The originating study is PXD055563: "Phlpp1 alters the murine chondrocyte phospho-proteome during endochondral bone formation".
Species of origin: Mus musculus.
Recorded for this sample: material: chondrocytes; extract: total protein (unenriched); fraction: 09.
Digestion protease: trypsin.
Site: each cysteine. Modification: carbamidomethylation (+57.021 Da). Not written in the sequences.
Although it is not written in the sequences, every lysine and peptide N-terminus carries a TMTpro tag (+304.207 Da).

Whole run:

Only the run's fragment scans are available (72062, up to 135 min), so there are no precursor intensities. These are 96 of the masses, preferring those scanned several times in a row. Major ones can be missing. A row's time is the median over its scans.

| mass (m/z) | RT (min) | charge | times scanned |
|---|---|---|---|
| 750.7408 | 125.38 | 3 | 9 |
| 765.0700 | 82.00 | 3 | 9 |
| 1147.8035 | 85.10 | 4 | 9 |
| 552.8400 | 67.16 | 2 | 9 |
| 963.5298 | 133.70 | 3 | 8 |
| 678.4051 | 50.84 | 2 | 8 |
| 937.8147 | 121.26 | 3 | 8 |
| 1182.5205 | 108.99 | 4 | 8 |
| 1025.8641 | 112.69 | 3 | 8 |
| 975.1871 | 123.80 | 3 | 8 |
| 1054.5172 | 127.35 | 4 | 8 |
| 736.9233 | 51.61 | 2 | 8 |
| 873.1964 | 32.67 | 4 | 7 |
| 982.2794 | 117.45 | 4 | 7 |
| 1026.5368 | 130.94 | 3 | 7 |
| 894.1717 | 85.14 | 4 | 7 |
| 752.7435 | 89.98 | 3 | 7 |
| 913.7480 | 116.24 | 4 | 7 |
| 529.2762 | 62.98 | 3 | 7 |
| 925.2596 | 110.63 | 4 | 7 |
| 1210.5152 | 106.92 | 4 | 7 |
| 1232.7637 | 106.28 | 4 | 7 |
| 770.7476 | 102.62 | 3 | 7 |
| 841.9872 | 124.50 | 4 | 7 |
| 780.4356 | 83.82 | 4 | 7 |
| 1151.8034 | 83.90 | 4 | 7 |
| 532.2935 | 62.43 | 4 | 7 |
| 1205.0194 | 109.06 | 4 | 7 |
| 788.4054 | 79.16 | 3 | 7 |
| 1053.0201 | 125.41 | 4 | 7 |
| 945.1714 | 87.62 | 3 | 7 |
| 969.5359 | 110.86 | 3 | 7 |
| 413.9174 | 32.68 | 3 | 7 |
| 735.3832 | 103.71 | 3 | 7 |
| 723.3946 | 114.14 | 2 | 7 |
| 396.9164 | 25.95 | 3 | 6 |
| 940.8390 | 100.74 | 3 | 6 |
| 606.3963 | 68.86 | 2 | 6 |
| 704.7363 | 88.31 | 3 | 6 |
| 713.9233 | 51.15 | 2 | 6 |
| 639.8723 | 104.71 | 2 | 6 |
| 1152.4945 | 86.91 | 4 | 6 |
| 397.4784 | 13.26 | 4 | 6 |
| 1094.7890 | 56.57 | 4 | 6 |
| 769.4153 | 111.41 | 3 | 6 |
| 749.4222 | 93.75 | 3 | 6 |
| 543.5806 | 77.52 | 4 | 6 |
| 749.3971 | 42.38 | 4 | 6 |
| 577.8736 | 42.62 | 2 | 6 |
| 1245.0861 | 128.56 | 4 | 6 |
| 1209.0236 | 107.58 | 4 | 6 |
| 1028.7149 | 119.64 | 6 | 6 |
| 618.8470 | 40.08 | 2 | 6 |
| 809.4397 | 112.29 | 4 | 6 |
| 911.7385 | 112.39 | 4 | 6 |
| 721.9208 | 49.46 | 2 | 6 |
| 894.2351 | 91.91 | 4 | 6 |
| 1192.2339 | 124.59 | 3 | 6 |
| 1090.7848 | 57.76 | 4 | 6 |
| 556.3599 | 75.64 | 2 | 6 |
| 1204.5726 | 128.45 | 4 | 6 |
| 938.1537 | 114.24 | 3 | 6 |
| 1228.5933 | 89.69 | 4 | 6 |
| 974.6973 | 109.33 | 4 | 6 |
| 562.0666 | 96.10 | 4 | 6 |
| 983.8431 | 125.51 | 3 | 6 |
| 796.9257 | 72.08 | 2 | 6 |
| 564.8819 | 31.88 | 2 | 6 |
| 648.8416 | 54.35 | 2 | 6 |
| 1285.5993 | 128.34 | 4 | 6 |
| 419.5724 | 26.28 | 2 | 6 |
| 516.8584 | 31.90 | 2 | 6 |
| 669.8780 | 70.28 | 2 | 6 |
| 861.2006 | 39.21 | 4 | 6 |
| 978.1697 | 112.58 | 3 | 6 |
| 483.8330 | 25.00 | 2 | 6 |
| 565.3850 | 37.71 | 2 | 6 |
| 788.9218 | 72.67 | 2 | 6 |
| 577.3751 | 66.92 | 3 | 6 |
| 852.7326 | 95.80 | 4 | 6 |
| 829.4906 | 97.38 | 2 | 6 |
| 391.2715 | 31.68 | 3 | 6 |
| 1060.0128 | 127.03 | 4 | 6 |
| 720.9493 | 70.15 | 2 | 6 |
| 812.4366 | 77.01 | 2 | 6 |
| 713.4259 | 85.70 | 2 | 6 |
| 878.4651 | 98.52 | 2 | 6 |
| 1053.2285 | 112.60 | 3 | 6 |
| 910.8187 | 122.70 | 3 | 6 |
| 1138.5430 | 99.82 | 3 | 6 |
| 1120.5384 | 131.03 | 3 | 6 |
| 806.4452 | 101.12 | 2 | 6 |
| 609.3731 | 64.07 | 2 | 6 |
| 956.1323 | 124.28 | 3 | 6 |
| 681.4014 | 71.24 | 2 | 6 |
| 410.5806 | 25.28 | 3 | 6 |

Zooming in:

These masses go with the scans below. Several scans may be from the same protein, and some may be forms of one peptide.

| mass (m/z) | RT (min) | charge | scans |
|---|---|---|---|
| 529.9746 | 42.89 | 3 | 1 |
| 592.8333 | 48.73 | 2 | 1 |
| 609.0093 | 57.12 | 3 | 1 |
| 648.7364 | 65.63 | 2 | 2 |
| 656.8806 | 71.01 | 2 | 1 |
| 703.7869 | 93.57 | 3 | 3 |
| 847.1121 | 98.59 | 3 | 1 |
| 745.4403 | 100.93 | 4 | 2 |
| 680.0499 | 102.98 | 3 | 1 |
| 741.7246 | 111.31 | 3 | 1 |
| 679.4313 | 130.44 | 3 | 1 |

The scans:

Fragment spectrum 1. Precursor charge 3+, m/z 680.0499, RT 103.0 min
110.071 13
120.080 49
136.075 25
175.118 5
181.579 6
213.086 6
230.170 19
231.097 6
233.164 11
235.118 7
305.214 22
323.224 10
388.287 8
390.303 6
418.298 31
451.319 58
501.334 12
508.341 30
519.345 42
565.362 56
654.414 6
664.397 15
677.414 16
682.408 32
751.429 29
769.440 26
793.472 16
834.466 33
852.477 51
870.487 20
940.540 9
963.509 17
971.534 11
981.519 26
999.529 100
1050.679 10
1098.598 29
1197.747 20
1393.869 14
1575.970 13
Proposed sequence: LTYSTEVFLDGGK (secure, 99%)
Protein: Microsomal triglyceride transfer protein large subunit (Mttp, O08601)
Assignments:
110.071 13 ?
120.080 49 immonium F
136.075 25 immonium Y
175.118 5 ?
181.579 6 ?
213.086 6 internal-TE-H2O
230.170 19 ?
231.097 6 internal-TE
233.164 11 ?
235.118 7 ?
305.214 22 intact tag
323.224 10 ?
388.287 8 ?
390.303 6 a1
418.298 31 b1
451.319 58 y1
501.334 12 b2-H2O
508.341 30 y2
519.345 42 b2
565.362 56 y3
654.414 6 a3
664.397 15 b3-H2O
677.414 16 ?
682.408 32 b3
751.429 29 b4-H2O
769.440 26 b4
793.472 16 y5
834.466 33 ?
852.477 51 b5-H2O
870.487 20 b5
940.540 9 y6
963.509 17 ?
971.534 11 a6
981.519 26 b6-H2O
999.529 100 b6
1050.679 10 ?
1098.598 29 b7
1197.747 20 ?
1393.869 14 ?
1575.970 13 ?

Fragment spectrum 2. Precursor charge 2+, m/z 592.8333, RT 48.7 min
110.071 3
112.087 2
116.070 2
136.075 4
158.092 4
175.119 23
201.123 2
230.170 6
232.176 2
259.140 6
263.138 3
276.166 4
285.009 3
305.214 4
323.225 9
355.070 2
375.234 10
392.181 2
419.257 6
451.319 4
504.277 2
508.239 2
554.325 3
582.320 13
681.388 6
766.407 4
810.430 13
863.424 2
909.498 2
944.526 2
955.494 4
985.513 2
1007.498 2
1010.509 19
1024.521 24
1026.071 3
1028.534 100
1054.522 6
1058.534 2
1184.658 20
Proposed sequence: NYVEVTR (secure, 99%)
Protein: Metaxin-1 (Mtx1, P47802)
Assignments:
110.071 3 ?
112.087 2 immonium R-NH3
116.070 2 ?
136.075 4 immonium Y
158.092 4 y1-NH3
175.119 23 y1
201.123 2 ?
230.170 6 ?
232.176 2 ?
259.140 6 y2-NH3
263.138 3 ?
276.166 4 y2
285.009 3 ?
305.214 4 intact tag
323.225 9 ?
355.070 2 ?
375.234 10 y3
392.181 2 internal-YVE
419.257 6 b1
451.319 4 ?
504.277 2 y4
508.239 2 ?
554.325 3 a2
582.320 13 b2
681.388 6 b3
766.407 4 y6
810.430 13 b4
863.424 2 ?
909.498 2 b5
944.526 2 ?
955.494 4 ?
985.513 2 ?
1007.498 2 ?
1010.509 19 ?
1024.521 24 ?
1026.071 3 ?
1028.534 100 ?
1054.522 6 ?
1058.534 2 ?
1184.658 20 prec

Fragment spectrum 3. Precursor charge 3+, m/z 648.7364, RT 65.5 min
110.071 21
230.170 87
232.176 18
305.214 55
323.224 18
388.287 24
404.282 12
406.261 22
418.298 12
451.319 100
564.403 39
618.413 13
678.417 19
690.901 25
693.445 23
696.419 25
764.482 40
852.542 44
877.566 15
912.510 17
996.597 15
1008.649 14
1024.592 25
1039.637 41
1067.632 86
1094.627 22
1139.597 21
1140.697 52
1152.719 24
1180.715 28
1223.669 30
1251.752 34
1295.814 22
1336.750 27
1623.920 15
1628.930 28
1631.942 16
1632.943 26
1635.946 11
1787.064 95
Proposed sequence: KQVESAELK (probable, 95%)
Protein: Mitotic spindle assembly checkpoint protein MAD1 (Mad1l1, Q9WTX8)
Assignments:
110.071 21 ?
230.170 87 ?
232.176 18 ?
305.214 55 intact tag
323.224 18 ?
388.287 24 ?
404.282 12 ?
406.261 22 ?
418.298 12 ?
451.319 100 y1
564.403 39 y2
618.413 13 ?
678.417 19 ?
690.901 25 b7++
693.445 23 y3
696.419 25 ?
764.482 40 y4
852.542 44 ?
877.566 15 ?
912.510 17 ?
996.597 15 ?
1008.649 14 ?
1024.592 25 ?
1039.637 41 ?
1067.632 86 ?
1094.627 22 ?
1139.597 21 ?
1140.697 52 ?
1152.719 24 a5
1180.715 28 b5
1223.669 30 ?
1251.752 34 b6
1295.814 22 ?
1336.750 27 ?
1623.920 15 ?
1628.930 28 ?
1631.942 16 ?
1632.943 26 ?
1635.946 11 ?
1787.064 95 ?

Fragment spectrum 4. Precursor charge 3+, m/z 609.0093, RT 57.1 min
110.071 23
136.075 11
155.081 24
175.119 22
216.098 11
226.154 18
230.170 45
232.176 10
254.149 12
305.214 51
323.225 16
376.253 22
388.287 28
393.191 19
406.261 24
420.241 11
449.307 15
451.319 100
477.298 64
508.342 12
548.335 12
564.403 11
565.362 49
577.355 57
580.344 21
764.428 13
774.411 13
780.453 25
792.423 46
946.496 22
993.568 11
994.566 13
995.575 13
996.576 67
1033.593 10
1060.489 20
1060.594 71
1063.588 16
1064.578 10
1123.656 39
Proposed sequence: TAMPSPGVSQNK (secure, 99%)
Protein: B-cell CLL/lymphoma 9-like protein (Bcl9l, Q67FY2)
Assignments:
110.071 23 ?
136.075 11 ?
155.081 24 ?
175.119 22 ?
216.098 11 ?
226.154 18 ?
230.170 45 ?
232.176 10 ?
254.149 12 internal-PGV
305.214 51 intact tag
323.225 16 ?
376.253 22 ?
388.287 28 ?
393.191 19 ?
406.261 24 b1
420.241 11 ?
449.307 15 a2
451.319 100 y1
477.298 64 b2
508.342 12 ?
548.335 12 y2-NH3
564.403 11 ?
565.362 49 y2
577.355 57 ?
580.344 21 a3
764.428 13 a5
774.411 13 b5-H2O
780.453 25 y4
792.423 46 b5
946.496 22 b7
993.568 11 ?
994.566 13 ?
995.575 13 ?
996.576 67 ?
1033.593 10 y7
1060.489 20 ?
1060.594 71 ?
1063.588 16 ?
1064.578 10 ?
1123.656 39 ?

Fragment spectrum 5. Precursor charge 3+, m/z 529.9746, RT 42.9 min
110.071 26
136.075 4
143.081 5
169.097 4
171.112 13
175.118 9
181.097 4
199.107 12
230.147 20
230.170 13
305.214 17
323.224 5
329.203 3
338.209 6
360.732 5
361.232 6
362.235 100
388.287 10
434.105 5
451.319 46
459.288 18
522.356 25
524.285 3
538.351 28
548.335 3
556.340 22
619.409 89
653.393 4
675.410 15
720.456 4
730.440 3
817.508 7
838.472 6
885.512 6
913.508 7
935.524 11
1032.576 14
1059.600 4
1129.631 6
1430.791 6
Proposed sequence: GPPPPYHSK (secure, 99%)
Protein: B-cell CLL/lymphoma 9-like protein (Bcl9l, Q67FY2)
Assignments:
110.071 26 immonium H
136.075 4 immonium Y
143.081 5 ?
169.097 4 ?
171.112 13 ?
175.118 9 ?
181.097 4 ?
199.107 12 ?
230.147 20 ?
230.170 13 ?
305.214 17 intact tag
323.224 5 ?
329.203 3 y3-H2O++
338.209 6 y3++
360.732 5 ?
361.232 6 ?
362.235 100 b1
388.287 10 ?
434.105 5 ?
451.319 46 y1
459.288 18 b2
522.356 25 ?
524.285 3 ?
538.351 28 y2
548.335 3 ?
556.340 22 b3
619.409 89 ?
653.393 4 b4
675.410 15 y3
720.456 4 ?
730.440 3 ?
817.508 7 ?
838.472 6 y4
885.512 6 a6
913.508 7 b6
935.524 11 y5
1032.576 14 y6
1059.600 4 ?
1129.631 6 y7
1430.791 6 ?

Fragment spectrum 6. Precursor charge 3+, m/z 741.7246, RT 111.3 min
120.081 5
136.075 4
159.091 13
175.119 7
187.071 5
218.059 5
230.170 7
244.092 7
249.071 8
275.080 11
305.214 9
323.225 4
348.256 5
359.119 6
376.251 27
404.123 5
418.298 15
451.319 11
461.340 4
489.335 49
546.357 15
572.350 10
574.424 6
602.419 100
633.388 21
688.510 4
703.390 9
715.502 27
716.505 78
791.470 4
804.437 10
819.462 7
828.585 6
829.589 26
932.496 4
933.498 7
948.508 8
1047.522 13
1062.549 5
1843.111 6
Proposed sequence: LQSWENLDQTMGLNLR as its M+1 isotope (secure, 99%)
Protein: Mitotic spindle assembly checkpoint protein MAD1 (Mad1l1, Q9WTX8)
Assignments:
120.081 5 ?
136.075 4 ?
159.091 13 immonium W
175.119 7 y1
187.071 5 ?
218.059 5 ?
230.170 7 ?
244.092 7 ?
249.071 8 ?
275.080 11 ?
305.214 9 intact tag
323.225 4 ?
348.256 5 ?
359.119 6 ?
376.251 27 ?
404.123 5 ?
418.298 15 b1
451.319 11 ?
461.340 4 ?
489.335 49 ?
546.357 15 b2
572.350 10 y5
574.424 6 ?
602.419 100 ?
633.388 21 b3
688.510 4 ?
703.390 9 y6
715.502 27 ?
716.505 78 ?
791.470 4 a4
804.437 10 y7
819.462 7 b4
828.585 6 ?
829.589 26 ?
932.496 4 y8
933.498 7 y8 isotope
948.508 8 b5
1047.522 13 y9
1062.549 5 b6
1843.111 6 ?

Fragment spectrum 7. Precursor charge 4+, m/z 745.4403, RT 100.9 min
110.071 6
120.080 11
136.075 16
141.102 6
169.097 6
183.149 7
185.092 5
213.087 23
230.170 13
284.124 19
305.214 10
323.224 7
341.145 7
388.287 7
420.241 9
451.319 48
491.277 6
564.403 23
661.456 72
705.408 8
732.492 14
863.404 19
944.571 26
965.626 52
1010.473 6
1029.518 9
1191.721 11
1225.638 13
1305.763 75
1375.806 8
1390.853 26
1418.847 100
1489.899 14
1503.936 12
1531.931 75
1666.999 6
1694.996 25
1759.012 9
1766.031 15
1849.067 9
Proposed sequence: DLKPENLLYATPAPDAPLK (secure, 99%)
Protein: Calcium/calmodulin-dependent protein kinase type IV (Camk4, P08414)
Assignments:
110.071 6 ?
120.080 11 ?
136.075 16 immonium Y
141.102 6 internal-PA-CO
169.097 6 internal-PA
183.149 7 ?
185.092 5 internal-PD-CO
213.087 23 internal-PD
230.170 13 ?
284.124 19 internal-APD
305.214 10 intact tag
323.224 7 ?
341.145 7 internal-PEN
388.287 7 ?
420.241 9 b1
451.319 48 y1
491.277 6 ?
564.403 23 y2
661.456 72 y3
705.408 8 ?
732.492 14 y4
863.404 19 ?
944.571 26 y6
965.626 52 b3
1010.473 6 ?
1029.518 9 ?
1191.721 11 b5
1225.638 13 ?
1305.763 75 b6
1375.806 8 ?
1390.853 26 a7
1418.847 100 b7
1489.899 14 ?
1503.936 12 a8
1531.931 75 b8
1666.999 6 a9
1694.996 25 b9
1759.012 9 ?
1766.031 15 b10
1849.067 9 b11-H2O

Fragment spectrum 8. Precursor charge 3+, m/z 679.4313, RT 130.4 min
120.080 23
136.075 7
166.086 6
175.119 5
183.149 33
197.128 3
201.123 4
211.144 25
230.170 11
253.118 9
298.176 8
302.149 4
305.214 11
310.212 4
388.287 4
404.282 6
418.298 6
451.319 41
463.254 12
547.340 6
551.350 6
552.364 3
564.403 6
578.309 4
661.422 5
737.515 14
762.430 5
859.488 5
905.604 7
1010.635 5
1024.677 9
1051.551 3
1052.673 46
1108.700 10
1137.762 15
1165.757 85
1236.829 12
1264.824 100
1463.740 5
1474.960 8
Proposed sequence: KPAFLVPIVPLSF (secure, 99%)
Protein: Plasminogen receptor (KT) (Plgrkt, Q9D3P8)
Assignments:
120.080 23 immonium F
136.075 7 ?
166.086 6 y1
175.119 5 ?
183.149 33 internal-PI-CO
197.128 3 internal-VP
201.123 4 internal-LS
211.144 25 internal-PI
230.170 11 ?
253.118 9 y2
298.176 8 internal-PLS
302.149 4 ?
305.214 11 intact tag
310.212 4 internal-LVP
388.287 4 ?
404.282 6 ?
418.298 6 ?
451.319 41 ?
463.254 12 y4
547.340 6 ?
551.350 6 ?
552.364 3 ?
564.403 6 ?
578.309 4 ?
661.422 5 ?
737.515 14 b1
762.430 5 ?
859.488 5 ?
905.604 7 b3
1010.635 5 ?
1024.677 9 a4
1051.551 3 ?
1052.673 46 b4
1108.700 10 ?
1137.762 15 a5
1165.757 85 b5
1236.829 12 a6
1264.824 100 b6
1463.740 5 ?
1474.960 8 b8

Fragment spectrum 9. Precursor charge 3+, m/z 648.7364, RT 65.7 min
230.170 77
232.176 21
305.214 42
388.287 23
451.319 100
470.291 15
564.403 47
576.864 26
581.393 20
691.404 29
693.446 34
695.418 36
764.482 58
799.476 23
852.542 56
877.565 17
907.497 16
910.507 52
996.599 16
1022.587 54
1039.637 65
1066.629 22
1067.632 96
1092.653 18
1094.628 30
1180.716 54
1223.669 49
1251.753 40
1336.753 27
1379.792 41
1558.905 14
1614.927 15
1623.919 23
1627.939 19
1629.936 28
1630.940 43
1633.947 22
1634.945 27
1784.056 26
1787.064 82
The same precursor as scan 3 and at about the same time. Shared peaks include scan 3's b5, b6, y1, y2, y3 and y4.
Proposed sequence: KQVESAELK (probable, 90%)
Protein: Mitotic spindle assembly checkpoint protein MAD1 (Mad1l1, Q9WTX8)
Assignments:
230.170 77 ?
232.176 21 ?
305.214 42 intact tag
388.287 23 ?
451.319 100 y1
470.291 15 ?
564.403 47 y2
576.864 26 ?
581.393 20 ?
691.404 29 ?
693.446 34 y3
695.418 36 ?
764.482 58 y4
799.476 23 ?
852.542 56 ?
877.565 17 ?
907.497 16 ?
910.507 52 ?
996.599 16 ?
1022.587 54 ?
1039.637 65 ?
1066.629 22 ?
1067.632 96 ?
1092.653 18 ?
1094.628 30 ?
1180.716 54 b5
1223.669 49 ?
1251.753 40 b6
1336.753 27 ?
1379.792 41 ?
1558.905 14 ?
1614.927 15 ?
1623.919 23 ?
1627.939 19 ?
1629.936 28 ?
1630.940 43 ?
1633.947 22 ?
1634.945 27 ?
1784.056 26 ?
1787.064 82 ?

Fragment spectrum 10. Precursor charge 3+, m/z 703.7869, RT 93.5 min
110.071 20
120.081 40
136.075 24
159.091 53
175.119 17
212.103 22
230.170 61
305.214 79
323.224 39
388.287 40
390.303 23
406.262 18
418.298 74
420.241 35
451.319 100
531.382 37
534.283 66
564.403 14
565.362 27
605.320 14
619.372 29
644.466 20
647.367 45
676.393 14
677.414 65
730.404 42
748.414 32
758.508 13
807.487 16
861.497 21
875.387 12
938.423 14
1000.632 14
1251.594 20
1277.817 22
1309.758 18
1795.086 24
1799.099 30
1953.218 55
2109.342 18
Proposed sequence: LILGGLEKPEK (secure, 99%)
Protein: Microsomal triglyceride transfer protein large subunit (Mttp, O08601)
Assignments:
110.071 20 ?
120.081 40 ?
136.075 24 ?
159.091 53 ?
175.119 17 ?
212.103 22 ?
230.170 61 ?
305.214 79 intact tag
323.224 39 ?
388.287 40 ?
390.303 23 a1
406.262 18 ?
418.298 74 b1
420.241 35 ?
451.319 100 y1
531.382 37 b2
534.283 66 ?
564.403 14 ?
565.362 27 ?
605.320 14 ?
619.372 29 ?
644.466 20 b3
647.367 45 ?
676.393 14 ?
677.414 65 y3
730.404 42 ?
748.414 32 ?
758.508 13 b5
807.487 16 ?
861.497 21 ?
875.387 12 ?
938.423 14 ?
1000.632 14 b7
1251.594 20 ?
1277.817 22 ?
1309.758 18 ?
1795.086 24 ?
1799.099 30 ?
1953.218 55 ?
2109.342 18 prec

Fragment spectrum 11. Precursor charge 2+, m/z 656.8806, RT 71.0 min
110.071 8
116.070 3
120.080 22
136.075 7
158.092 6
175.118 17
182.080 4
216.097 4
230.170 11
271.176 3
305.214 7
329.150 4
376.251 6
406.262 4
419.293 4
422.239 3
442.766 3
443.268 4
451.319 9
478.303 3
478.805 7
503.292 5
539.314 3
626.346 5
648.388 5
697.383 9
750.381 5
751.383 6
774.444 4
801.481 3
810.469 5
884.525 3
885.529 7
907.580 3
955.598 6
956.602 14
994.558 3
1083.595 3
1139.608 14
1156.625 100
Proposed sequence: AYSALSQIR (secure, 99%)
Protein: Ragulator complex protein LAMTOR1 (Lamtor1, Q9CQ22)
Assignments:
110.071 8 ?
116.070 3 ?
120.080 22 ?
136.075 7 immonium Y
158.092 6 y1-NH3
175.118 17 y1
182.080 4 ?
216.097 4 ?
230.170 11 ?
271.176 3 y2-NH3
305.214 7 intact tag
329.150 4 ?
376.251 6 b1
406.262 4 ?
419.293 4 ?
422.239 3 ?
442.766 3 ?
443.268 4 ?
451.319 9 ?
478.303 3 ?
478.805 7 ?
503.292 5 y4
539.314 3 b2
626.346 5 b3
648.388 5 ?
697.383 9 b4
750.381 5 ?
751.383 6 ?
774.444 4 y7
801.481 3 ?
810.469 5 b5
884.525 3 ?
885.529 7 ?
907.580 3 ?
955.598 6 ?
956.602 14 ?
994.558 3 ?
1083.595 3 ?
1139.608 14 ?
1156.625 100 ?

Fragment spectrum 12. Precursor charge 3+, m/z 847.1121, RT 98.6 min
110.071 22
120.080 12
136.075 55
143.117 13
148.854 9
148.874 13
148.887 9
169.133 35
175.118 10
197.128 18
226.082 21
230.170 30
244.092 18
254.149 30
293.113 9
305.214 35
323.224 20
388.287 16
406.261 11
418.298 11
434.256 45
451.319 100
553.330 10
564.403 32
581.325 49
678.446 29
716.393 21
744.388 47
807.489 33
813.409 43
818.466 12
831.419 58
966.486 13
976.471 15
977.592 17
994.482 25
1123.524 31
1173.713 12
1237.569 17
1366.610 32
Proposed sequence: EFYSYENEPVGIENLK (secure, 99%)
Protein: Microsomal triglyceride transfer protein large subunit (Mttp, O08601)
Assignments:
110.071 22 ?
120.080 12 immonium F
136.075 55 immonium Y
143.117 13 ?
148.854 9 ?
148.874 13 ?
148.887 9 ?
169.133 35 internal-PV-CO
175.118 10 ?
197.128 18 internal-PV
226.082 21 internal-EN-H2O
230.170 30 ?
244.092 18 internal-EN
254.149 30 internal-PVG
293.113 9 internal-YE
305.214 35 intact tag
323.224 20 ?
388.287 16 ?
406.261 11 a1
418.298 11 ?
434.256 45 b1
451.319 100 y1
553.330 10 a2
564.403 32 y2
581.325 49 b2
678.446 29 y3
716.393 21 a3
744.388 47 b3
807.489 33 y4
813.409 43 b4-H2O
818.466 12 ?
831.419 58 b4
966.486 13 a5
976.471 15 b5-H2O
977.592 17 y6
994.482 25 b5
1123.524 31 b6
1173.713 12 y8
1237.569 17 b7
1366.610 32 b8

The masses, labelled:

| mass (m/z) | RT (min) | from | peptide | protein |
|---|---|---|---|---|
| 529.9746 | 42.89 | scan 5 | GPPPPYHSK | Bcl9l |
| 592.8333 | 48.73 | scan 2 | NYVEVTR | Mtx1 |
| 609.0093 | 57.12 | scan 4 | TAMPSPGVSQNK | Bcl9l |
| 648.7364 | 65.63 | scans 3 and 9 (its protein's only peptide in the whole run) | KQVESAELK | Mad1l1 (rests on one peptide) |
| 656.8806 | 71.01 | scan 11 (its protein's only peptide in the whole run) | AYSALSQIR | Lamtor1 (rests on one peptide) |
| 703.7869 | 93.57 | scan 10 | LILGGLEKPEK | Mttp |
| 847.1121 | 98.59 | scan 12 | EFYSYENEPVGIENLK | Mttp |
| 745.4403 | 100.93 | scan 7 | DLKPENLLYATPAPDAPLK | Camk4 |
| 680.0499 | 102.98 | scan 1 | LTYSTEVFLDGGK | Mttp |
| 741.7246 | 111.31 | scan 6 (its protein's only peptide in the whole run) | LQSWENLDQTMGLNLR as its M+1 isotope | Mad1l1 (rests on one peptide) |
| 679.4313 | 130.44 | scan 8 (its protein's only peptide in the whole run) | KPAFLVPIVPLSF | Plgrkt (rests on one peptide) |

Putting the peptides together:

- Scans 1, 10 and 12: 3 peptides of Microsomal triglyceride transfer protein large subunit (Mttp, O08601). These scans cover residues 36-48, 134-149 and 456-466 of its 894 residues.
- Scans 3, 6 and 9: 2 peptides of Mitotic spindle assembly checkpoint protein MAD1 (Mad1l1, Q9WTX8). These scans cover residues 314-329 and 605-613 of its 717 residues.
- Scans 4 and 5: 2 peptides of B-cell CLL/lymphoma 9-like protein (Bcl9l, Q67FY2). These scans cover residues 556-564 and 1010-1021 of its 1494 residues.